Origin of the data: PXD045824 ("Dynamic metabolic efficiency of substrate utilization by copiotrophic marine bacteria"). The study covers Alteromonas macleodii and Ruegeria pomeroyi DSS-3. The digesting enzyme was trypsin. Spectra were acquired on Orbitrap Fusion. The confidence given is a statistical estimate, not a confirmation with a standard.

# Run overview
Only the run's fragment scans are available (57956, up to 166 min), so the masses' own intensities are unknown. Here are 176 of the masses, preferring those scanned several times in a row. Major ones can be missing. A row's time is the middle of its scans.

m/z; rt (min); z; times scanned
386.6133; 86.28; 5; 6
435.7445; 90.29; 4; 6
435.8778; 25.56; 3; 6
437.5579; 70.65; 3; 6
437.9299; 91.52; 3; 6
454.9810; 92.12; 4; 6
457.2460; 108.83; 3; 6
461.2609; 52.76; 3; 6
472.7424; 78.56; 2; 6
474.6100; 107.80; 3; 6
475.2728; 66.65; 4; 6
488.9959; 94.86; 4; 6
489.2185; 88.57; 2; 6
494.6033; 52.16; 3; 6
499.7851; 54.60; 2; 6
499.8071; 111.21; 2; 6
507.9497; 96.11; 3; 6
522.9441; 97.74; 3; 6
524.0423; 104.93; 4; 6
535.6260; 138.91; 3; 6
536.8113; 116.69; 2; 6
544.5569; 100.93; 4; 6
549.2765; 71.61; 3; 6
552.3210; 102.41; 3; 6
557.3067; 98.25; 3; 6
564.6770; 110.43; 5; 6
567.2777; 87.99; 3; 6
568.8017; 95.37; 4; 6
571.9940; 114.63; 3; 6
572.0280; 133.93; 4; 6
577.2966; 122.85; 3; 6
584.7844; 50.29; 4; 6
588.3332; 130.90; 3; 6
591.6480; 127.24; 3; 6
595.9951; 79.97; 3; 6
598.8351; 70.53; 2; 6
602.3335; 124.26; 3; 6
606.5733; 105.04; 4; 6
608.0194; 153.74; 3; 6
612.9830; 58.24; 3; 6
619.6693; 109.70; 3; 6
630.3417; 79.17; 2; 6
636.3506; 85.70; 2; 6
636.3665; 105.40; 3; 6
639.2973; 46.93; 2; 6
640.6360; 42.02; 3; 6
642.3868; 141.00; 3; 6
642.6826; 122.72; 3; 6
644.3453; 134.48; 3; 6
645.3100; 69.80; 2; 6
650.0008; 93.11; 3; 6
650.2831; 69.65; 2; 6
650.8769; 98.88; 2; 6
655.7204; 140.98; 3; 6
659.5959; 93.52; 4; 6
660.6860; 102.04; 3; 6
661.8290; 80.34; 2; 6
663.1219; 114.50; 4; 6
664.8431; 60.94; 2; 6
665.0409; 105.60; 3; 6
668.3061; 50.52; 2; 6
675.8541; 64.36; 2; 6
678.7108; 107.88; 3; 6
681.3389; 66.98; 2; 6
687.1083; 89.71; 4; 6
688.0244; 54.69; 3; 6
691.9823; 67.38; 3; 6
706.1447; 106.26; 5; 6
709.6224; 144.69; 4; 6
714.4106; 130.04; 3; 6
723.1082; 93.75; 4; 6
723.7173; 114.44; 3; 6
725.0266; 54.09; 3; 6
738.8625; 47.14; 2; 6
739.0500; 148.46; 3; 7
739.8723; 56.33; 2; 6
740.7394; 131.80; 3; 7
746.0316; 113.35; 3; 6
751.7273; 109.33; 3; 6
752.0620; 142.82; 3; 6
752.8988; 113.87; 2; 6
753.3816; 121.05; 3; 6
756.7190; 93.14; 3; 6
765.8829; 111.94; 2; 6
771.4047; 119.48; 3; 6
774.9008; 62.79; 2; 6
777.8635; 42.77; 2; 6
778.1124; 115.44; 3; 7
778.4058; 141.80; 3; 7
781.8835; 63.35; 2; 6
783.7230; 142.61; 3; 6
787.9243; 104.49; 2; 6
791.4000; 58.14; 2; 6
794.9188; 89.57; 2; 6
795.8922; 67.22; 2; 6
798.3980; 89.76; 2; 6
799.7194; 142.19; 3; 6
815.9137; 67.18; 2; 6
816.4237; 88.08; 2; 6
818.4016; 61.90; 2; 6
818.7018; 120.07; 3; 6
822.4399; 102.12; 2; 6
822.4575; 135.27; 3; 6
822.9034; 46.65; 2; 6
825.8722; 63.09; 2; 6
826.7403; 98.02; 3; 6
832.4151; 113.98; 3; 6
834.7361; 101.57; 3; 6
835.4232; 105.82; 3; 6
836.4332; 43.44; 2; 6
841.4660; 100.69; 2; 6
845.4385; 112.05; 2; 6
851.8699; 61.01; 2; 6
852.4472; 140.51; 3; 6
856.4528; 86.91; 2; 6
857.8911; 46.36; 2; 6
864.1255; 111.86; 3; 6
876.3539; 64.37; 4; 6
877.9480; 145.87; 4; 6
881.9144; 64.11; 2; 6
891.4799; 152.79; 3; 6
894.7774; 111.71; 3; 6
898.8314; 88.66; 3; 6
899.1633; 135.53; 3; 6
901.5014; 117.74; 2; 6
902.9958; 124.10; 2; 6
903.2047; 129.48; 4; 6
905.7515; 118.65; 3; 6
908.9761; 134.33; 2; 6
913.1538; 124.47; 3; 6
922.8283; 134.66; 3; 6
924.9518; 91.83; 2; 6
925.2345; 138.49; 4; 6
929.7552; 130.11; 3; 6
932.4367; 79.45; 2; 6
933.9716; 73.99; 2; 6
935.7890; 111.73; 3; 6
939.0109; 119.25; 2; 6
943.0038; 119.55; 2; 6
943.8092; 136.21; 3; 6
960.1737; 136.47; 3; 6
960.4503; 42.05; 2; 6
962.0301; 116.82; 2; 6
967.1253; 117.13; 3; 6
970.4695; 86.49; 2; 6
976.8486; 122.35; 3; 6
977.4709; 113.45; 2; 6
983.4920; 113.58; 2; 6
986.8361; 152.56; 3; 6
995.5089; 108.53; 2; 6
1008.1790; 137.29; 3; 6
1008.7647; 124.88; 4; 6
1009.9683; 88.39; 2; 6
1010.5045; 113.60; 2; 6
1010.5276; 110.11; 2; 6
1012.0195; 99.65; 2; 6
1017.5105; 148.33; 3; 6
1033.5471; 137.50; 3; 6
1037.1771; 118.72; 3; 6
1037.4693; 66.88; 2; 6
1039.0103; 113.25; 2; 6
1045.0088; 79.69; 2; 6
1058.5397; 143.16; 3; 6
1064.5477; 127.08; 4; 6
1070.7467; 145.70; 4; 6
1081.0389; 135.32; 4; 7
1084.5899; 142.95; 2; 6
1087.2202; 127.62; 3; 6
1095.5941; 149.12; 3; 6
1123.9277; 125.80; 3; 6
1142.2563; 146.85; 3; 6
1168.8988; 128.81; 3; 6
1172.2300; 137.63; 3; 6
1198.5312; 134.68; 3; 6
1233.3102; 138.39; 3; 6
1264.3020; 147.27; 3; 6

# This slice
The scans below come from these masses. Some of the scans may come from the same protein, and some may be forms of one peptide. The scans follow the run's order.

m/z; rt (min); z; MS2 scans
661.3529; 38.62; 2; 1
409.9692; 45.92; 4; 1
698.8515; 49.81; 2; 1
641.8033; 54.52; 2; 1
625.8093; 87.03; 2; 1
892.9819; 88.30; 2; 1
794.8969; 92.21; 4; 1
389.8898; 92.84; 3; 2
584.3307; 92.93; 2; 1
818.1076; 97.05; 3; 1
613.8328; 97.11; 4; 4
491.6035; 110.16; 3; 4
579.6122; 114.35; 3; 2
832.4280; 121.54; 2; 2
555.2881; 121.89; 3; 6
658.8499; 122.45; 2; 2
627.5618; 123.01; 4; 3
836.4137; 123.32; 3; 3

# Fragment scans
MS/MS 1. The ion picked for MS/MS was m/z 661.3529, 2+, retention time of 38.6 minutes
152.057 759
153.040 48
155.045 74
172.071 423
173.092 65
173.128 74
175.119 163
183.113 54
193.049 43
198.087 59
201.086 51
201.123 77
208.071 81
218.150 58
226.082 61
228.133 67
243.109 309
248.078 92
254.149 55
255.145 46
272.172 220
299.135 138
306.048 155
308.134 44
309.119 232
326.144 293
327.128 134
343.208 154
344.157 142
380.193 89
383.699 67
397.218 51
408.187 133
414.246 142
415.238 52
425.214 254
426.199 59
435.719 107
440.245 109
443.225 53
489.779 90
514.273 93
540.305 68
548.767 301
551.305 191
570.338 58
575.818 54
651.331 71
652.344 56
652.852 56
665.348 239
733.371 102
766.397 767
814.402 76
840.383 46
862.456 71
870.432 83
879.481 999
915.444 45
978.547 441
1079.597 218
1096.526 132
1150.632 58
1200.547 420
Peak assignments:
b(2)-NH3: 155.045
b(2): 172.071
internal-AT: 173.092
internal-TV-CO: 173.128
y(1): 175.119
internal-TV-H2O: 183.113
internal-TV: 201.123
b(3)-NH3: 226.082
b(3): 243.109
y(2)-NH3: 255.145
y(2): 272.172
b(4)-H2O: 326.144
b(4)-NH3: 327.128
y(3): 343.208
b(4): 344.157
y(7)^2+: 383.699
y(4)-NH3: 397.218
y(4): 414.246
b(5)-H2O: 425.214
b(5)-NH3: 426.199
y(8)^2+: 440.245
b(5): 443.225
y(9)^2+: 489.779
y(10)^2+: 540.305
y(5): 551.305
y(11)^2+: 575.818
precursor-H2O^2+: 652.344
y(6): 665.348
y(7): 766.397
y(8)-NH3: 862.456
y(8): 879.481
y(9): 978.547
y(10): 1079.597
y(11): 1150.632
Interpretation: GNATVITNHAAPR (very high)
Source protein: DNA (cytosine-5-)-methyltransferase (SPO1049, Q5LUK5)

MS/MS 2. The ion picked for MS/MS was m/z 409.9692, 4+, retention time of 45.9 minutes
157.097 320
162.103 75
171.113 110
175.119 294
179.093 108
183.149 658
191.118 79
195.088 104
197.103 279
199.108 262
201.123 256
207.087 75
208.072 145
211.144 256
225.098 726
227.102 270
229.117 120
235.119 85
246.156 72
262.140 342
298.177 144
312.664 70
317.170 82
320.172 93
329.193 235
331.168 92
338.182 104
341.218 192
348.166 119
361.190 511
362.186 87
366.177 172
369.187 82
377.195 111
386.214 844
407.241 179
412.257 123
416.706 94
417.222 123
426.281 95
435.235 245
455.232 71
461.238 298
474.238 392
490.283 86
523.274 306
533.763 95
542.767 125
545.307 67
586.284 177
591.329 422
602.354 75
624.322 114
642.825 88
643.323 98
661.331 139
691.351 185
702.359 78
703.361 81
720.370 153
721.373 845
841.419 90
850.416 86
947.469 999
Peak assignments:
b(2): 157.097
internal-PT-CO: 171.113
y(1): 175.119
internal-PI-CO: 183.149
internal-HG: 195.088
internal-SH-CO: 197.103
internal-PT: 199.108
internal-IS: 201.123
internal-SH-H2O: 207.087
internal-PI: 211.144
internal-SH: 225.098
internal-PE: 227.102
internal-HP: 235.119
y(5)^2+: 262.140
internal-PIS: 298.177
y(6)^2+: 312.664
internal-ISH-H2O: 320.172
y(3): 329.193
internal-ISH: 338.182
y(7)^2+: 361.190
y(4)-NH3: 369.187
y(4): 386.214
y(8)-H2O^2+: 416.706
internal-PISH: 435.235
y(13)^3+: 461.238
y(9)^2+: 474.238
y(5): 523.274
y(10)-H2O^2+: 533.763
y(10)^2+: 542.767
y(11)^2+: 586.284
y(6): 624.322
y(12)^2+: 642.825
y(12)^2+ isotope: 643.323
internal-PISHPE: 661.331
y(13)^2+: 691.351
b(14)^2+: 703.361
y(7): 721.373
y(8): 850.416
y(9): 947.469
Interpretation: VGVPISHPEPTHGPGR (very high)
Source protein: DNA (cytosine-5-)-methyltransferase (SPO1049, Q5LUK5)

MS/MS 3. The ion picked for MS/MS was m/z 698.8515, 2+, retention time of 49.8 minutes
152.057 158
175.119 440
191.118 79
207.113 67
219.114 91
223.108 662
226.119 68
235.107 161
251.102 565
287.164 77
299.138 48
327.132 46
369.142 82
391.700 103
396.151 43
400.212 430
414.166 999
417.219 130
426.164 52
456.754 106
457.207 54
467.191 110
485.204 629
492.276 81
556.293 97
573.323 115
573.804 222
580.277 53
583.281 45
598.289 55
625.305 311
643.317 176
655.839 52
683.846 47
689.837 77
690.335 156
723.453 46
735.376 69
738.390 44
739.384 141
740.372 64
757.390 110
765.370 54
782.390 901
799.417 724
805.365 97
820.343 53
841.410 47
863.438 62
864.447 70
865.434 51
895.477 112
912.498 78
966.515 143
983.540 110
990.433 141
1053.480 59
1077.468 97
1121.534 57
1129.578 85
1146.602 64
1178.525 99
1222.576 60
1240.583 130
Peak assignments:
y(1): 175.119
internal-YA-CO: 207.113
a(2): 223.108
internal-YA: 235.107
b(2): 251.102
internal-YY-CO: 299.138
internal-YY: 327.132
y(6)-NH3^2+: 391.700
b(3)-H2O: 396.151
y(6)^2+: 400.212
b(3): 414.166
y(7)^2+: 456.754
a(4): 457.207
b(4)-H2O: 467.191
b(4): 485.204
y(8)^2+: 492.276
y(4)-NH3: 556.293
y(4): 573.323
y(9)^2+: 573.804
b(5)-H2O: 580.277
b(5): 598.289
internal-PENQR: 625.305
precursor-NH3^2+: 690.335
y(6)-NH3: 782.390
y(6): 799.417
y(7)-NH3: 895.477
y(7): 912.498
y(8)-NH3: 966.515
y(8): 983.540
y(9)-NH3: 1129.578
y(9): 1146.602
b(10): 1222.576
Interpretation: SYYAIPENQRR (very high)
Source protein: DNA-binding protein, putative (SPO2959, Q5LP89)

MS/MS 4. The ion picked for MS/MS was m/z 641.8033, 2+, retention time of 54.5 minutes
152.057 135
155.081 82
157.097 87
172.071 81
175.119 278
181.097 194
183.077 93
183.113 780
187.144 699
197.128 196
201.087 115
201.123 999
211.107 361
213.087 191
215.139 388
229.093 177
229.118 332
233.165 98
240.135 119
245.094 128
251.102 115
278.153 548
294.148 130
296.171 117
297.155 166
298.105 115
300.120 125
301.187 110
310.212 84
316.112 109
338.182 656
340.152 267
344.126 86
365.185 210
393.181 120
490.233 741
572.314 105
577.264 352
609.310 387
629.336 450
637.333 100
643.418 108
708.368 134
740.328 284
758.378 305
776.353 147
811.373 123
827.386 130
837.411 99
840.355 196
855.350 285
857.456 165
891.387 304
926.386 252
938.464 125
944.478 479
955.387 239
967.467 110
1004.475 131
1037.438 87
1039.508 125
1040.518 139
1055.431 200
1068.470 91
Peak assignments:
a(2): 187.144
b(2)-H2O: 197.128
b(2): 215.139
y(2): 294.148
y(3)-CH4SO: 301.187
b(3)-H2O: 310.212
y(3): 365.185
y(8): 840.355
y(9)-CH4SO: 891.387
y(9): 955.387
y(10)-CH4SO: 1004.475
y(10): 1068.470
Interpretation: LTIDGDM[Oxidation]GVAM[Oxidation]K (high)
Source protein: Sterol carrier family protein (SPO1415, Q5LTJ9)
Likely also present: EVEADYSPDMK (2+), giving b(2) 229.118, y(2) 278.153, y(3) 393.181, y(4) 490.233, y(5) 577.264, y(6) 740.328, y(7) 855.350, y(8) 926.386, y(9) 1055.431

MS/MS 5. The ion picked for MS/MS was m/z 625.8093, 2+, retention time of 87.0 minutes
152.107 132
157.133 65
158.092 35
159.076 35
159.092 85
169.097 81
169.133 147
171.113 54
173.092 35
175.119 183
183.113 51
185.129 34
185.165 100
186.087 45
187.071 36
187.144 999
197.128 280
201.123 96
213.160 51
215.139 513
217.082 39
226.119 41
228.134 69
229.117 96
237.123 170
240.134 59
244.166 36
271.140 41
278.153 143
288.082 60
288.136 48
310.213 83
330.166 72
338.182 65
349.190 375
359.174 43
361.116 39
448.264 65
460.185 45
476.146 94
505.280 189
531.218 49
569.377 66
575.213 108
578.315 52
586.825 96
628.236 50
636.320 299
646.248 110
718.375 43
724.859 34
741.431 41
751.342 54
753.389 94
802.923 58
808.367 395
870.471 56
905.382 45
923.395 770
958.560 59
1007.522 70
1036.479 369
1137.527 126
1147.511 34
Against scan 4, this peptide measures about 31.99 Da lighter. Shared peaks include that scan's b(2). Moved by the same mass: that scan's y(8) to 808.367, y(9) to 923.395, y(10) to 1036.479.
Peak assignments:
internal-VA: 171.113
a(2): 187.144
b(2)-H2O: 197.128
internal-ID-CO: 201.123
b(2): 215.139
internal-GVA: 228.134
internal-ID: 229.117
y(2): 278.153
internal-DGD: 288.082
internal-MGV: 288.136
b(3)-H2O: 310.213
internal-TID: 330.166
y(3): 349.190
internal-MGVA: 359.174
internal-GDMG: 361.116
y(5): 505.280
y(6): 636.320
y(7): 751.342
y(8): 808.367
y(9)-H2O: 905.382
y(9): 923.395
y(10): 1036.479
y(11): 1137.527
Interpretation: LTIDGDMGVAMK (very high)
Source protein: Sterol carrier family protein (SPO1415, Q5LTJ9)

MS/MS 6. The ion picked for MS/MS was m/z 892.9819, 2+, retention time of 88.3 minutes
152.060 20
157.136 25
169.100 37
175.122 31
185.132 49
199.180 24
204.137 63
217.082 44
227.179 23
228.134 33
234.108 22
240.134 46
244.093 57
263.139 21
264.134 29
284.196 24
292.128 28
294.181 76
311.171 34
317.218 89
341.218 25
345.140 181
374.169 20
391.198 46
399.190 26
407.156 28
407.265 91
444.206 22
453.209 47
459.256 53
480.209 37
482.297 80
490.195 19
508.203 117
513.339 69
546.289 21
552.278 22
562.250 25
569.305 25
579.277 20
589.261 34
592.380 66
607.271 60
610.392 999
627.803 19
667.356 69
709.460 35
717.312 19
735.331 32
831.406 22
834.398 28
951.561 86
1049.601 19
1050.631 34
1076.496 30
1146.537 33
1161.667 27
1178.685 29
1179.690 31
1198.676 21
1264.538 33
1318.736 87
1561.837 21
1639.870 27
Peak assignments:
b(2): 217.082
internal-VQ: 228.134
internal-DQ: 244.093
internal-YV: 263.139
internal-QY-CO: 264.134
internal-QY: 292.128
internal-VPP: 294.181
y(3): 317.218
b(3): 345.140
internal-QYV: 391.198
internal-DQY: 407.156
internal-PPVL: 407.265
a(4): 480.209
b(4)-H2O: 490.195
b(4): 508.203
y(5): 513.339
a(5): 579.277
b(5)-H2O: 589.261
b(5): 607.271
y(6): 610.392
y(7): 709.460
b(6)-H2O: 717.312
b(6): 735.331
b(7): 834.398
y(10): 951.561
y(11): 1050.631
b(10): 1076.496
y(12)-NH3: 1161.667
y(12): 1178.685
y(12) isotope: 1179.690
Interpretation: TDQYVQVGNAVPPVLGK (very high)
Source protein: DNA (cytosine-5-)-methyltransferase (SPO1049, Q5LUK5)

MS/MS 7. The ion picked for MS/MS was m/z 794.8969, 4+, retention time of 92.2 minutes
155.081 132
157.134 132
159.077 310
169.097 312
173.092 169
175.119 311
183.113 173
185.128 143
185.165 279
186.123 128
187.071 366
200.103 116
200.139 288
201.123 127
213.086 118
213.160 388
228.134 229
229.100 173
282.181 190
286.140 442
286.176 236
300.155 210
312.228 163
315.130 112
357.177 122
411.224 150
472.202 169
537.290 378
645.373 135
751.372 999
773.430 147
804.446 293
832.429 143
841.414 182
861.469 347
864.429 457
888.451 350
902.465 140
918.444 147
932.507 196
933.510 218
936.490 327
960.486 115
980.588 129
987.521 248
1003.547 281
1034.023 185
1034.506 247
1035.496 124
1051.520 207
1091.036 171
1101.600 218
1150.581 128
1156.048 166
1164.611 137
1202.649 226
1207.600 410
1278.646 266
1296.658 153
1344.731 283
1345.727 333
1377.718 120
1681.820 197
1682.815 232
Peak assignments:
a(2): 159.077
y(1): 175.119
b(2): 187.071
internal-LPA: 282.181
internal-IGD: 286.140
b(3): 300.155
b(4): 357.177
internal-PALE: 411.224
b(5): 472.202
y(6): 751.372
y(15)^2+: 841.414
y(24)^3+: 864.429
y(8): 936.490
y(9): 1051.520
y(20)^2+: 1091.036
y(10): 1164.611
y(15): 1681.820
y(15) isotope: 1682.815
Interpretation: DAIGDLPALENGEAKPDAAYLDGKPTSYQR via the M+1 peak (moderate) / DAIGDLPALEN[Deamidated]GEAKPDAAYLDGKPTSYQR (very low)
The 1 Da shift has two readings: isotope or deamidation.
Source protein: DNA (cytosine-5-)-methyltransferase (SPO1049, Q5LUK5)

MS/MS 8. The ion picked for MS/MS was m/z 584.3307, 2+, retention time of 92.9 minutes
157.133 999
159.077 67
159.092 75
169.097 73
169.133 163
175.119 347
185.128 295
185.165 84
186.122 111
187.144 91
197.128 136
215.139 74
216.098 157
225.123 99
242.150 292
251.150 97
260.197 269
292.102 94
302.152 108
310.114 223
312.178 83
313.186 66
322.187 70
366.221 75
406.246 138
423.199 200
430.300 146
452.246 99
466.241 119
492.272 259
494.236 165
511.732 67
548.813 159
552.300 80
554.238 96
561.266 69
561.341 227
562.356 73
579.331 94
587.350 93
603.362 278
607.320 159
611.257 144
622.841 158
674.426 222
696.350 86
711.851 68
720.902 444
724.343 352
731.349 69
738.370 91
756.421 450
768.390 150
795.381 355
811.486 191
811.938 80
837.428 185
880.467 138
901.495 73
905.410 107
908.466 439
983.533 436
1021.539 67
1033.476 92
Peak assignments:
a(2): 157.133
b(2): 185.128
b(3): 242.150
internal-HL: 251.150
y(2): 260.197
internal-LMG: 302.152
internal-GDH: 310.114
y(7)^2+: 406.246
internal-IGDH: 423.199
y(4): 430.300
a(5): 466.241
y(9)^2+: 492.272
b(5): 494.236
y(10)^2+: 548.813
y(5): 561.341
b(6): 607.320
y(6): 674.426
b(8): 795.381
y(7): 811.486
a(9): 880.467
b(9): 908.466
y(9): 983.533
Interpretation: AIGDHLMGLIK (very high)
Source protein: DNA (cytosine-5-)-methyltransferase (SPO1049, Q5LUK5)

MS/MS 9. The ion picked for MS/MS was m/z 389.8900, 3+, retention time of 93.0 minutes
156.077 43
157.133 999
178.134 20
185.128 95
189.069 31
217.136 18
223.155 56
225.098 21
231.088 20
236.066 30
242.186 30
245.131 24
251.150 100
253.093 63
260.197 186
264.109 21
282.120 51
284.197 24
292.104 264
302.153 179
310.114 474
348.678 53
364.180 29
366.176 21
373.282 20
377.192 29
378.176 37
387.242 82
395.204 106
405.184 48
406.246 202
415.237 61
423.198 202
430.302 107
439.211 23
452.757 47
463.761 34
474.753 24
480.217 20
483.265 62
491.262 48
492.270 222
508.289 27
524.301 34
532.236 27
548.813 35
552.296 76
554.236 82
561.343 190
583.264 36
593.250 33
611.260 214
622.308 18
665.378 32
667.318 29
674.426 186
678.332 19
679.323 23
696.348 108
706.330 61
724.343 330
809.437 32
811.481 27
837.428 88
The same neutral mass as scan 8, at another charge and at about the same time. Recurring here: that scan's y(2), y(4), y(5), y(6), y(7), y(7)^2+, y(9)^2+ and y(10)^2+.
Peak assignments:
a(2): 157.133
b(2): 185.128
y(2)-H2O: 242.186
y(2): 260.197
internal-GLI: 284.197
internal-LMG: 302.153
internal-GDH: 310.114
internal-DHL: 366.176
y(3): 373.282
y(7)^2+: 406.246
internal-LMGL: 415.237
internal-IGDH: 423.198
y(4): 430.302
internal-HLMG: 439.211
y(8)^2+: 463.761
y(9)-H2O^2+: 483.265
y(9)^2+: 492.270
y(10)^2+: 548.813
y(5): 561.343
y(6): 674.426
y(7): 811.481
Interpretation: AIGDHLMGLIK (very high)
Source protein: DNA (cytosine-5-)-methyltransferase (SPO1049, Q5LUK5)

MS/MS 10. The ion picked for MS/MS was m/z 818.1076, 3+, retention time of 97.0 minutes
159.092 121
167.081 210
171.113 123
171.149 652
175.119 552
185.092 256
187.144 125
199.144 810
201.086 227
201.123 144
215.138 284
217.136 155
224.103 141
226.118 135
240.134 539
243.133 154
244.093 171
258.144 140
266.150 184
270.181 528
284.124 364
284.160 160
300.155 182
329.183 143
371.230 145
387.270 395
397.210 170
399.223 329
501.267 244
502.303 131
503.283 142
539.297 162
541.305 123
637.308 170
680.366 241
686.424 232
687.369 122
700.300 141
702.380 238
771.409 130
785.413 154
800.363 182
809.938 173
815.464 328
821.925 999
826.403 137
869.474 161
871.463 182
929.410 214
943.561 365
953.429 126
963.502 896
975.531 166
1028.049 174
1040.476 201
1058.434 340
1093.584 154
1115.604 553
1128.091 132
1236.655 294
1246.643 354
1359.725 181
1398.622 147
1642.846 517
Peak assignments:
internal-PS-H2O: 167.081
internal-VA: 171.113
a(2): 171.149
y(1): 175.119
internal-PS: 185.092
b(2): 199.144
internal-AE: 201.086
internal-EK-H2O: 240.134
internal-EK: 258.144
internal-PSV-H2O: 266.150
b(3): 270.181
internal-PAD: 284.124
internal-PSV: 284.160
internal-VAE: 300.155
internal-AEK: 329.183
a(4): 371.230
y(3): 387.270
internal-PADL: 397.210
b(4): 399.223
y(4): 502.303
y(12)^2+: 680.366
y(6): 686.424
y(7): 815.464
y(15)^2+: 821.925
y(16)^2+: 871.463
y(8): 943.561
y(18)^2+: 963.502
b(11): 1093.584
y(10): 1115.604
y(11): 1246.643
y(12): 1359.725
y(15): 1642.846
Interpretation: VVAEKPSVPADLMGDKEALDLVR (very high)
Source protein: DNA-binding protein, putative (SPO2959, Q5LP89)

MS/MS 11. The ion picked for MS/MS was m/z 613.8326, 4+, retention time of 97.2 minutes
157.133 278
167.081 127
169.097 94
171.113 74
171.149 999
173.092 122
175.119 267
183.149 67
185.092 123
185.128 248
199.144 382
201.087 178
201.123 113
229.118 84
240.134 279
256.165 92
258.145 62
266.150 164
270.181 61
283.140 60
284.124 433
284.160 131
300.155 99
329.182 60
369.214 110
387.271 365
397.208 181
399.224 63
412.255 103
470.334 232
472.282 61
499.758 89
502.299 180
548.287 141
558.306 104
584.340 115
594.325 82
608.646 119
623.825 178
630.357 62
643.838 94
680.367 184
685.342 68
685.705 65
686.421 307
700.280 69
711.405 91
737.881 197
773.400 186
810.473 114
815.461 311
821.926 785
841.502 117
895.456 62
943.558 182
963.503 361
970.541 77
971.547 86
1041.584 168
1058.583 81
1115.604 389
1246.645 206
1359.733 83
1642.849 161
Same neutral mass as scan 10, at another charge and at about the same time. Recurring here: scan 10's y(8), y(10), y(11), y(12), y(12)^2+, y(15), y(15)^2+ and y(18)^2+.
Peak assignments:
internal-AL-CO: 157.133
internal-PS-H2O: 167.081
internal-PA: 169.097
internal-VA: 171.113
a(2): 171.149
internal-AE-CO: 173.092
y(1): 175.119
internal-PS: 185.092
internal-AL: 185.128
b(2): 199.144
internal-AE: 201.087
internal-DL-CO: 201.123
internal-DL: 229.118
internal-EK-H2O: 240.134
internal-EK: 258.145
internal-PSV-H2O: 266.150
b(3): 270.181
internal-PAD: 284.124
internal-PSV: 284.160
internal-VAE: 300.155
internal-AEK: 329.182
y(3): 387.271
internal-PADL: 397.208
b(4): 399.224
internal-KPSV: 412.255
y(8)^2+: 472.282
y(4): 502.299
y(15)^3+: 548.287
y(10)^2+: 558.306
y(11)^2+: 623.825
y(12)^2+: 680.367
y(6): 686.421
b(7): 711.405
y(13)^2+: 737.881
y(14)^2+: 773.400
b(8): 810.473
y(7): 815.461
y(15)^2+: 821.926
y(8): 943.558
y(18)^2+: 963.503
y(9): 1058.583
y(10): 1115.604
y(11): 1246.645
y(12): 1359.733
y(15): 1642.849
Interpretation: VVAEKPSVPADLMGDKEALDLVR (very high)
Source protein: DNA-binding protein, putative (SPO2959, Q5LP89)

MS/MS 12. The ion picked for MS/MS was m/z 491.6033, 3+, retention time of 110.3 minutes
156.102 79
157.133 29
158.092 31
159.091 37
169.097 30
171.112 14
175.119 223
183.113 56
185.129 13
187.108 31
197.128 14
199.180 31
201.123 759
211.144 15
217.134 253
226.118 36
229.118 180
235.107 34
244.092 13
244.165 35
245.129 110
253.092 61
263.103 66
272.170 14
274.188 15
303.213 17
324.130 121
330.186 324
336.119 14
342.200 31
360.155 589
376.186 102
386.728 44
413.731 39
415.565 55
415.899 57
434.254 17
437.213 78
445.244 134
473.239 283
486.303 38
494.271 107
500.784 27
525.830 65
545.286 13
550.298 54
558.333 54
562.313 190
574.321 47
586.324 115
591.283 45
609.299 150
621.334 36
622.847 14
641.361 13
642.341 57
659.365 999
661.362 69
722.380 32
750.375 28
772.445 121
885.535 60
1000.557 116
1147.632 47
Peak assignments:
y(1)-NH3: 158.092
internal-PA: 169.097
y(1): 175.119
a(2): 201.123
internal-IP: 211.144
internal-PF-CO: 217.134
internal-PAG: 226.118
b(2): 229.118
internal-FD-CO: 235.107
internal-PF: 245.129
internal-FD: 263.103
y(2): 303.213
y(6)^2+: 330.186
internal-DLL: 342.200
internal-PFD: 360.155
internal-FDL: 376.186
y(7)^2+: 386.728
y(11)^3+: 415.565
y(11)^3+ isotope: 415.899
y(3): 434.254
a(4): 445.244
b(4): 473.239
y(9)^2+: 500.784
y(5)-NH3: 545.286
y(5): 562.313
y(10)^2+: 574.321
internal-PFDLL: 586.324
y(11)^2+: 622.847
y(6)-NH3: 642.341
y(6): 659.365
y(7): 772.445
y(8): 885.535
y(9): 1000.557
y(10): 1147.632
Interpretation: DIPFDLLPAGMKR (very high)
Source protein: DNA (cytosine-5-)-methyltransferase (SPO1049, Q5LUK5)

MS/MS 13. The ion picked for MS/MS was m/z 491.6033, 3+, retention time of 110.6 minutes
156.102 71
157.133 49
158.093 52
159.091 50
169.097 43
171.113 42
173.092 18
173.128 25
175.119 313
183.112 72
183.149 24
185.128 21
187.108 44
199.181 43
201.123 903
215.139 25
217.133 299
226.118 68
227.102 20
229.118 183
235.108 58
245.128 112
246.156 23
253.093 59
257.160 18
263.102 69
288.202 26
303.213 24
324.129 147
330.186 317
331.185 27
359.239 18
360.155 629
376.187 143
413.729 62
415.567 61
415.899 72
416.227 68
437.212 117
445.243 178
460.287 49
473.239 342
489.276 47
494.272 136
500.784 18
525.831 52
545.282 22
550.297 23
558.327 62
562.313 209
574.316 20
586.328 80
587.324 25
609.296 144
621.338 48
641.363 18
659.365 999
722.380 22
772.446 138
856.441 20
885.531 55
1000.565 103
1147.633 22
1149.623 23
The same precursor as scan 12 and at about the same time. The peaks in common include that scan's y(6)^2+, y(7), y(8), y(9), y(9)^2+, y(10), y(10)^2+ and y(11)^3+.
Peak assignments:
y(1)-NH3: 158.093
internal-PA: 169.097
y(1): 175.119
a(2): 201.123
internal-PF-CO: 217.133
internal-PAG: 226.118
b(2): 229.118
internal-FD-CO: 235.108
internal-PF: 245.128
internal-FD: 263.102
y(2): 303.213
y(6)^2+: 330.186
internal-PFD: 360.155
internal-FDL: 376.187
y(11)^3+: 415.567
y(11)^3+ isotope: 415.899
a(4): 445.243
b(4): 473.239
y(9)^2+: 500.784
y(5)-NH3: 545.282
y(5): 562.313
y(10)^2+: 574.316
y(6): 659.365
y(7): 772.446
y(8): 885.531
y(9): 1000.565
y(10): 1147.633
Interpretation: DIPFDLLPAGMKR (very high)
Source protein: DNA (cytosine-5-)-methyltransferase (SPO1049, Q5LUK5)

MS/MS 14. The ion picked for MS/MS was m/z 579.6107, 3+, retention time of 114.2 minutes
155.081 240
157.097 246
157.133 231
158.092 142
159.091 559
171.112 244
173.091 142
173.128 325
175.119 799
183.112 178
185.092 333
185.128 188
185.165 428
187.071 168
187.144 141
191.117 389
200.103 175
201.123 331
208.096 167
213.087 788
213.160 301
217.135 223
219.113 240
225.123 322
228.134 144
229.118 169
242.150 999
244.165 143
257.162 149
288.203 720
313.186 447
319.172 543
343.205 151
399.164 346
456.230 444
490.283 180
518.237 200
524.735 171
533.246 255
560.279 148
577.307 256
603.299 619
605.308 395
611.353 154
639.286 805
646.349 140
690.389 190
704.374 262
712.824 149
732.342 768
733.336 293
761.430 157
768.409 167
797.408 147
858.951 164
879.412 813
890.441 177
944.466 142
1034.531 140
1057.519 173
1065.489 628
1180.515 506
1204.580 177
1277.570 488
Peak assignments:
y(1)-NH3: 158.092
imm. W: 159.091
y(1): 175.119
internal-PD-CO: 185.092
internal-AF-CO: 191.117
internal-QA: 200.103
internal-PD: 213.087
internal-AF: 219.113
b(2)-NH3: 225.123
b(2): 242.150
b(3): 313.186
y(3): 319.172
internal-PDW: 399.164
y(4): 456.230
y(8)-NH3^2+: 524.735
y(8)^2+: 533.246
y(5): 603.299
y(10)^2+: 639.286
y(11)^2+: 712.824
y(6): 732.342
y(7): 879.412
y(8): 1065.489
y(9): 1180.515
y(10): 1277.570
Interpretation: LQAFPDWFEFHGSR (very high)
Source protein: DNA (cytosine-5-)-methyltransferase (SPO1049, Q5LUK5)

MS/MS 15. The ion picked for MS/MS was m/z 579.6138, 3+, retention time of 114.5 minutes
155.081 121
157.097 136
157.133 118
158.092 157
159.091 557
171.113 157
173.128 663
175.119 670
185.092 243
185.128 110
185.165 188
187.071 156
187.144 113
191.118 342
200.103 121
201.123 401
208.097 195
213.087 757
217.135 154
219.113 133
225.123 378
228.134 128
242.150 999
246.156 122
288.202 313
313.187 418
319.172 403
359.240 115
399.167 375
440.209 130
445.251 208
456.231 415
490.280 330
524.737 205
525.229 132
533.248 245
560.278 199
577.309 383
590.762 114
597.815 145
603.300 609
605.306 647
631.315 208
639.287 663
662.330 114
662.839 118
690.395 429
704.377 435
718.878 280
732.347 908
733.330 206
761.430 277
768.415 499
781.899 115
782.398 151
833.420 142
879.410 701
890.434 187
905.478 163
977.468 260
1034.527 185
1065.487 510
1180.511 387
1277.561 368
Same precursor as scan 14 and at about the same time. Shared peaks include that scan's y(5), y(6), y(7), y(8), y(8)^2+, y(9), y(10) and y(10)^2+.
Peak assignments:
y(1)-NH3: 158.092
imm. W: 159.091
y(1): 175.119
internal-PD-CO: 185.092
internal-AF-CO: 191.118
internal-QA: 200.103
internal-PD: 213.087
internal-AF: 219.113
b(2)-NH3: 225.123
b(2): 242.150
b(3): 313.187
y(3): 319.172
internal-PDW: 399.167
y(7)^2+: 440.209
y(4): 456.231
y(8)-NH3^2+: 524.737
y(8)^2+: 533.248
y(9)^2+: 590.762
y(5): 603.300
y(10)^2+: 639.287
y(6): 732.347
y(7): 879.410
y(8): 1065.487
y(9): 1180.511
y(10): 1277.561
Interpretation: LQAFPDWFEFHGSR (high)
Source protein: DNA (cytosine-5-)-methyltransferase (SPO1049, Q5LUK5)

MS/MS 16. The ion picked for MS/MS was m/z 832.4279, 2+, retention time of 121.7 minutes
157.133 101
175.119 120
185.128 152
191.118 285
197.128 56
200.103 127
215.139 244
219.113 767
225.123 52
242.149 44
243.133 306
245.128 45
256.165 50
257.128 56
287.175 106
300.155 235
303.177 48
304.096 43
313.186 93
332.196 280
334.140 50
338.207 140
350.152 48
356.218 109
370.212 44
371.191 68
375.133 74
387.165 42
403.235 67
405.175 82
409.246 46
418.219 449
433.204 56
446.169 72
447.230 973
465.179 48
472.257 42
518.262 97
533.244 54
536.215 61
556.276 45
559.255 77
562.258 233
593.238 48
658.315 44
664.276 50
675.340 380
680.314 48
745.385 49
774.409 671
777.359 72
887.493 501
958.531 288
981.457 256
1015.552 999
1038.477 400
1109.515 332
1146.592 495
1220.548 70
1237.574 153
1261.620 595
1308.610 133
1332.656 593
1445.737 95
Peak assignments:
internal-AI-CO: 157.133
y(1): 175.119
internal-AI: 185.128
a(2): 191.118
b(2): 219.113
internal-GAI: 242.149
internal-AIA: 256.165
internal-IAD: 300.155
y(3): 303.177
internal-DMG: 304.096
b(3): 332.196
internal-AIAD: 371.191
internal-ADMG: 375.133
b(4): 403.235
y(5): 447.230
b(5): 518.262
y(6): 562.258
y(7)-NH3: 658.315
y(7): 675.340
y(8): 774.409
b(8): 777.359
y(9): 887.493
y(10): 958.531
y(11): 1015.552
y(12): 1146.592
y(13): 1261.620
y(14): 1332.656
y(15): 1445.737
Interpretation: FAIADMGAIVLDGSGAR (very high)
Source protein: Sterol carrier family protein (SPO1415, Q5LTJ9)
Likely also present: ELLAQAGPGFFDWRG (2+), giving b(2) 243.133, b(3) 356.218, y(3) 418.219, y(4) 533.244, y(5) 680.314, y(8) 981.457, y(9) 1038.477, y(10) 1109.515, y(11) 1237.574, y(12) 1308.610

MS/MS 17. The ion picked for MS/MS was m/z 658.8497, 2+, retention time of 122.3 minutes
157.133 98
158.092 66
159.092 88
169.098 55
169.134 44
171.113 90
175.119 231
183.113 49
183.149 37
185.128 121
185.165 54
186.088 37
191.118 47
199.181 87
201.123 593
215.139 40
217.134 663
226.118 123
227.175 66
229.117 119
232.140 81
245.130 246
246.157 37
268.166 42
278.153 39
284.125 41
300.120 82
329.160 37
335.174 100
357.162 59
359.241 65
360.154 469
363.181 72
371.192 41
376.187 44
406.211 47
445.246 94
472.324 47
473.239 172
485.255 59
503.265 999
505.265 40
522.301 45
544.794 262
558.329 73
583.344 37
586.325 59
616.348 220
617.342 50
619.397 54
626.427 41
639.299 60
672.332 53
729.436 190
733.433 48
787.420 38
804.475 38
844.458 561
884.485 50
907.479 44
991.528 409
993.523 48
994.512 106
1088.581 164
Compared with scan 12, the neutral mass is about 156.10 Da lighter. The peaks in common include scan 12's b(2) and b(4). Shifted by that mass: that scan's y(3) to 278.153 (y(2) here), y(5) to 406.211 (y(4) here), y(6) to 503.265 (y(5) here), y(7) to 616.348 (y(6) here), y(8) to 729.436 (y(7) here).
Peak assignments:
internal-PA: 169.098
internal-LL-CO: 199.181
a(2): 201.123
internal-PF-CO: 217.134
internal-PAG: 226.118
internal-LL: 227.175
b(2): 229.117
internal-PF: 245.130
y(2): 278.153
y(3): 335.174
internal-PAGM: 357.162
internal-PFD: 360.154
internal-FDL: 376.187
y(4): 406.211
a(4): 445.246
b(4): 473.239
y(5): 503.265
y(10)^2+: 544.794
internal-PFDLL: 586.325
y(6): 616.348
y(7): 729.436
y(8): 844.458
y(9): 991.528
y(10): 1088.581
Interpretation: DIPFDLLPAGMK (very high)
Source protein: DNA (cytosine-5-)-methyltransferase (SPO1049, Q5LUK5)

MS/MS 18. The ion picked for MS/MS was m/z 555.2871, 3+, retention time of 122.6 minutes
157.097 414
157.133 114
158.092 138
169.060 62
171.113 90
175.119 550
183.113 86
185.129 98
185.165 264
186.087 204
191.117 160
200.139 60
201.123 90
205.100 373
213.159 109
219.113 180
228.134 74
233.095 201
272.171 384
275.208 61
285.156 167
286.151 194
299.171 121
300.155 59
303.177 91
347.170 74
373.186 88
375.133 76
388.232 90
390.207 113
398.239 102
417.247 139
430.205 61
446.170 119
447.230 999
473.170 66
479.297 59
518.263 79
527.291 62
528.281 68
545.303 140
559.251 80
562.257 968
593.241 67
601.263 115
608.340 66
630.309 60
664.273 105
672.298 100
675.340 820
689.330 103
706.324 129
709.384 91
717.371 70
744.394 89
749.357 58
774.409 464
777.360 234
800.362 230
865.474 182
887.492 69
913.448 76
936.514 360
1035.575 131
Same neutral mass as scan 16, in a different charge state. Recurring here: scan 16's b(8), y(1), y(3), y(5), y(6), y(7), y(8) and y(9).
Peak assignments:
internal-AI-CO: 157.133
y(1)-NH3: 158.092
y(1): 175.119
internal-AI: 185.129
internal-IV-CO: 185.165
a(2): 191.117
internal-IV: 213.159
b(2): 219.113
y(3)-NH3: 286.151
internal-IAD: 300.155
y(3): 303.177
y(4)-NH3: 373.186
internal-ADMG: 375.133
y(4): 390.207
y(5)-NH3: 430.205
y(5): 447.230
b(5): 518.263
y(6): 562.257
y(7): 675.340
b(7): 706.324
y(8): 774.409
b(8): 777.360
y(9): 887.492
Interpretation: FAIADMGAIVLDGSGAR (very high)
Source protein: Sterol carrier family protein (SPO1415, Q5LTJ9)

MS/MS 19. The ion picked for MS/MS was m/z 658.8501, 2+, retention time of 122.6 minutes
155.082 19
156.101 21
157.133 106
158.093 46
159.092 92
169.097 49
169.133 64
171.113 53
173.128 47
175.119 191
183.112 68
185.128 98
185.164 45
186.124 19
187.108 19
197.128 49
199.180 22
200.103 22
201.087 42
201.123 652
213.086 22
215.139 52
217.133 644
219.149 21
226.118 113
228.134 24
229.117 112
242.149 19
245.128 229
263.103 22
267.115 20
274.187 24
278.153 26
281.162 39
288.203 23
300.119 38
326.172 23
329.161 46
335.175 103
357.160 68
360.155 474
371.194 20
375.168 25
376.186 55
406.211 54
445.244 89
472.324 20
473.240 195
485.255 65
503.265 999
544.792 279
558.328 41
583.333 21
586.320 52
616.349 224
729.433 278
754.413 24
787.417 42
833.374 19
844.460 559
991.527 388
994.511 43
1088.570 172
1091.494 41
The same precursor as scan 17 and at about the same time. The peaks in common include scan 17's y(4), y(5), y(6), y(7), y(8), y(9), y(10) and y(10)^2+.
Peak assignments:
internal-PA: 169.097
a(2): 201.123
internal-PF-CO: 217.133
internal-PAG: 226.118
b(2): 229.117
internal-PF: 245.128
internal-FD: 263.103
y(2): 278.153
b(3): 326.172
y(3): 335.175
internal-PAGM: 357.160
internal-PFD: 360.155
internal-FDL: 376.186
y(4): 406.211
a(4): 445.244
b(4): 473.240
y(5): 503.265
y(10)^2+: 544.792
internal-PFDLL: 586.320
y(6): 616.349
y(7): 729.433
y(8): 844.460
y(9): 991.527
y(10): 1088.570
Interpretation: DIPFDLLPAGMK (very high)
Source protein: DNA (cytosine-5-)-methyltransferase (SPO1049, Q5LUK5)

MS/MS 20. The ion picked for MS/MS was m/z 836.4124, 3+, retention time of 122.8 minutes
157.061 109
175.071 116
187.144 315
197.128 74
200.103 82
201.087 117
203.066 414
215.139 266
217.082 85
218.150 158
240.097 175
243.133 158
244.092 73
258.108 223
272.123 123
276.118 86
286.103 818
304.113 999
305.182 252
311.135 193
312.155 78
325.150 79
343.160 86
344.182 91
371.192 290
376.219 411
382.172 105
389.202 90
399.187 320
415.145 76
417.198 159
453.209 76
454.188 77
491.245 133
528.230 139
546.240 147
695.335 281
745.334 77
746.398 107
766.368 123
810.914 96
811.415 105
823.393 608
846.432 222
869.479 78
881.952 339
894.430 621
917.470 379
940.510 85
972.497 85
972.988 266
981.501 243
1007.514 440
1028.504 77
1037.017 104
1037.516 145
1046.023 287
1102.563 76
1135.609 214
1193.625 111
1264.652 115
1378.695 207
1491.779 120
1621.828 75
Peak assignments:
a(2): 175.071
internal-TL-CO: 187.144
internal-TL-H2O: 197.128
internal-QA: 200.103
internal-AE: 201.087
b(2): 203.066
internal-TL: 215.139
internal-DT: 217.082
y(2): 218.150
internal-EQ-H2O: 240.097
internal-LE: 243.133
internal-NE: 244.092
internal-EQ: 258.108
internal-AAE: 272.123
a(3): 276.118
b(3)-H2O: 286.103
b(3): 304.113
y(3): 305.182
internal-AAAE: 343.160
internal-TLE: 344.182
internal-LEQ: 371.192
y(4): 376.219
a(4): 389.202
b(4)-H2O: 399.187
b(4): 417.198
y(5): 491.245
b(5)-H2O: 528.230
b(5): 546.240
y(7): 695.335
b(7): 745.334
y(15)^2+: 746.398
y(8): 766.368
y(16)^2+: 810.914
y(16)^2+ isotope: 811.415
y(9): 823.393
y(17)^2+: 846.432
y(18)^2+: 881.952
y(10): 894.430
y(19)^2+: 917.470
y(20)-H2O^2+: 972.497
y(20)-NH3^2+: 972.988
y(20)^2+: 981.501
y(11): 1007.514
y(21)-H2O^2+: 1037.017
y(21)-NH3^2+: 1037.516
y(21)^2+: 1046.023
y(22)^2+: 1102.563
y(12): 1135.609
y(13): 1264.652
y(14): 1378.695
y(15): 1491.779
Interpretation: SDTLEQAAAELNEKLAGAGFDASAK (very high)
Source protein: Sterol carrier family protein (SPO1415, Q5LTJ9)

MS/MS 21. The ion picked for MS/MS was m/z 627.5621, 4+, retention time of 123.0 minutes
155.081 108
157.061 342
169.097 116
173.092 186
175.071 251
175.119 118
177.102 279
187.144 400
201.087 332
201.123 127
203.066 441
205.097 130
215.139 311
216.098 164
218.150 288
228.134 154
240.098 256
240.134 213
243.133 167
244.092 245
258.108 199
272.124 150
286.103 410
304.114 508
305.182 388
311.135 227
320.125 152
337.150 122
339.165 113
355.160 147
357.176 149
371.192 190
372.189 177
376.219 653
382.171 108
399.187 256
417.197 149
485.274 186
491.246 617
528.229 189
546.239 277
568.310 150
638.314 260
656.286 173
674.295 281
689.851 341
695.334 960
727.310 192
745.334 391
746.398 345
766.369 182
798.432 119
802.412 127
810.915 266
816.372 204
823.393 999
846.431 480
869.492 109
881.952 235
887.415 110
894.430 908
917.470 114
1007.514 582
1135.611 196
The same neutral mass as scan 20, at another charge and at about the same time. Shared peaks include that scan's y(10), y(11), y(12), y(15)^2+, y(16)^2+, y(17)^2+, y(18)^2+ and y(19)^2+.
Peak assignments:
internal-AE-CO: 173.092
a(2): 175.071
internal-GF-CO: 177.102
internal-TL-CO: 187.144
internal-AE: 201.087
y(2)-NH3: 201.123
b(2): 203.066
internal-GF: 205.097
internal-TL: 215.139
internal-NE-CO: 216.098
y(2): 218.150
internal-LN: 228.134
internal-EQ-H2O: 240.098
internal-LE: 243.133
internal-NE: 244.092
internal-EQ: 258.108
internal-AAE: 272.124
b(3)-H2O: 286.103
b(3): 304.114
y(3): 305.182
internal-GFD: 320.125
y(7)-H2O^2+: 339.165
internal-ELN: 357.176
internal-LEQ: 371.192
internal-NEK: 372.189
y(4): 376.219
b(4)-H2O: 399.187
b(4): 417.197
internal-LNEK: 485.274
y(5): 491.246
b(5)-H2O: 528.229
b(5): 546.239
y(12)^2+: 568.310
y(6): 638.314
b(6)-H2O: 656.286
b(6): 674.295
y(14)^2+: 689.851
y(7): 695.334
b(7): 745.334
y(15)^2+: 746.398
y(8): 766.369
y(16)^2+: 810.915
b(8): 816.372
y(9): 823.393
y(17)^2+: 846.431
y(18)^2+: 881.952
b(9): 887.415
y(10): 894.430
y(19)^2+: 917.470
y(11): 1007.514
y(12): 1135.611
Interpretation: SDTLEQAAAELNEKLAGAGFDASAK (very high)
Source protein: Sterol carrier family protein (SPO1415, Q5LTJ9)

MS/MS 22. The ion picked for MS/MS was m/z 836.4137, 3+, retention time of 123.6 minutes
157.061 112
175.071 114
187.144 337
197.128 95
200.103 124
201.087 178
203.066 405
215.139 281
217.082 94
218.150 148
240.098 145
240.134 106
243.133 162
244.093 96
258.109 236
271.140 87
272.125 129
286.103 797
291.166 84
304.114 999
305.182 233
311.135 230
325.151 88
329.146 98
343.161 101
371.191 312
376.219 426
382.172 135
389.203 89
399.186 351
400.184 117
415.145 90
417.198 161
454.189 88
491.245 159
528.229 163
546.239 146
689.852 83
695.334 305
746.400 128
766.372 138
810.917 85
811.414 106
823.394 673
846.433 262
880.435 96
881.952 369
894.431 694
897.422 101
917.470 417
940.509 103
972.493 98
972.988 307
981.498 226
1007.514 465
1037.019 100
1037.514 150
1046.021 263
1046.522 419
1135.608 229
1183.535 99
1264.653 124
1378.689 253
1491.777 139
Same neutral mass as scan 21, at another charge. Recurring here: scan 21's y(11), y(12), y(14)^2+, y(15)^2+, y(16)^2+, y(17)^2+, y(18)^2+ and y(19)^2+.
Peak assignments:
a(2): 175.071
internal-TL-CO: 187.144
internal-TL-H2O: 197.128
internal-QA: 200.103
internal-AE: 201.087
b(2): 203.066
internal-TL: 215.139
internal-DT: 217.082
y(2): 218.150
internal-EQ-H2O: 240.098
internal-LE: 243.133
internal-NE: 244.093
internal-EQ: 258.109
internal-QAA: 271.140
internal-AAE: 272.125
b(3)-H2O: 286.103
b(3): 304.114
y(3): 305.182
internal-EQA-H2O: 311.135
internal-EQA: 329.146
internal-AAAE: 343.161
internal-LEQ: 371.191
y(4): 376.219
a(4): 389.203
b(4)-H2O: 399.186
internal-EQAA: 400.184
b(4): 417.198
y(5): 491.245
b(5)-H2O: 528.229
b(5): 546.239
y(14)^2+: 689.852
y(7): 695.334
y(15)^2+: 746.400
y(8): 766.372
y(16)^2+: 810.917
y(16)^2+ isotope: 811.414
y(9): 823.394
y(17)^2+: 846.433
y(18)^2+: 881.952
y(10): 894.431
y(19)^2+: 917.470
y(20)-H2O^2+: 972.493
y(20)-NH3^2+: 972.988
y(20)^2+: 981.498
y(11): 1007.514
y(21)-H2O^2+: 1037.019
y(21)-NH3^2+: 1037.514
y(21)^2+: 1046.021
y(21)^2+ isotope: 1046.522
y(12): 1135.608
y(13): 1264.653
y(14): 1378.689
y(15): 1491.777
Interpretation: SDTLEQAAAELNEKLAGAGFDASAK (very high)
Source protein: Sterol carrier family protein (SPO1415, Q5LTJ9)

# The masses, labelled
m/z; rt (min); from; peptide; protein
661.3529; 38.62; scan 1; GNATVITNHAAPR; DNA (cytosine-5-)-methyltransferase (Q5LUK5)
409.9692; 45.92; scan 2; VGVPISHPEPTHGPGR; DNA (cytosine-5-)-methyltransferase (Q5LUK5)
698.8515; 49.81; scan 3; SYYAIPENQRR; DNA-binding protein, putative (Q5LP89)
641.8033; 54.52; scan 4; LTIDGDM[Oxidation]GVAM[Oxidation]K; Sterol carrier family protein (Q5LTJ9)
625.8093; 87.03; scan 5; LTIDGDMGVAMK; Sterol carrier family protein (Q5LTJ9)
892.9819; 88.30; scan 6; TDQYVQVGNAVPPVLGK; DNA (cytosine-5-)-methyltransferase (Q5LUK5)
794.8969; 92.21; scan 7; DAIGDLPALENGEAKPDAAYLDGKPTSYQR via the M+1 peak (uncertain); DNA (cytosine-5-)-methyltransferase (Q5LUK5)
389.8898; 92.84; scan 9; AIGDHLMGLIK; DNA (cytosine-5-)-methyltransferase (Q5LUK5)
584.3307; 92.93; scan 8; AIGDHLMGLIK; DNA (cytosine-5-)-methyltransferase (Q5LUK5)
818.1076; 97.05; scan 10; VVAEKPSVPADLMGDKEALDLVR; DNA-binding protein, putative (Q5LP89)
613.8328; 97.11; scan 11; VVAEKPSVPADLMGDKEALDLVR; DNA-binding protein, putative (Q5LP89)
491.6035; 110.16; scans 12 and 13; DIPFDLLPAGMKR; DNA (cytosine-5-)-methyltransferase (Q5LUK5)
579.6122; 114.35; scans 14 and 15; LQAFPDWFEFHGSR; DNA (cytosine-5-)-methyltransferase (Q5LUK5)
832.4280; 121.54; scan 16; FAIADMGAIVLDGSGAR; Sterol carrier family protein (Q5LTJ9)
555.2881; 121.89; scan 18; FAIADMGAIVLDGSGAR; Sterol carrier family protein (Q5LTJ9)
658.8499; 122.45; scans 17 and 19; DIPFDLLPAGMK; DNA (cytosine-5-)-methyltransferase (Q5LUK5)
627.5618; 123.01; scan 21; SDTLEQAAAELNEKLAGAGFDASAK; Sterol carrier family protein (Q5LTJ9)
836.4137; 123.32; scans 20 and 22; SDTLEQAAAELNEKLAGAGFDASAK; Sterol carrier family protein (Q5LTJ9)

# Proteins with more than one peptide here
- Scans 1, 2, 6, 7, 8, 9, 12, 13, 14, 15, 17 and 19: 8 peptides of DNA (cytosine-5-)-methyltransferase (SPO1049, Q5LUK5). These scans cover residues 174-189, 198-227, 231-243, 263-275 and 325-366 of its 373 residues.
- Scans 3, 10 and 11: 2 peptides of DNA-binding protein, putative (SPO2959, Q5LP89). These scans cover residues 77-110 of its 123 residues.
- Scans 4, 5, 16, 18, 20, 21 and 22: 3 peptides of Sterol carrier family protein (SPO1415, Q5LTJ9). These scans cover residues 2-43 and 79-90 of its 96 residues.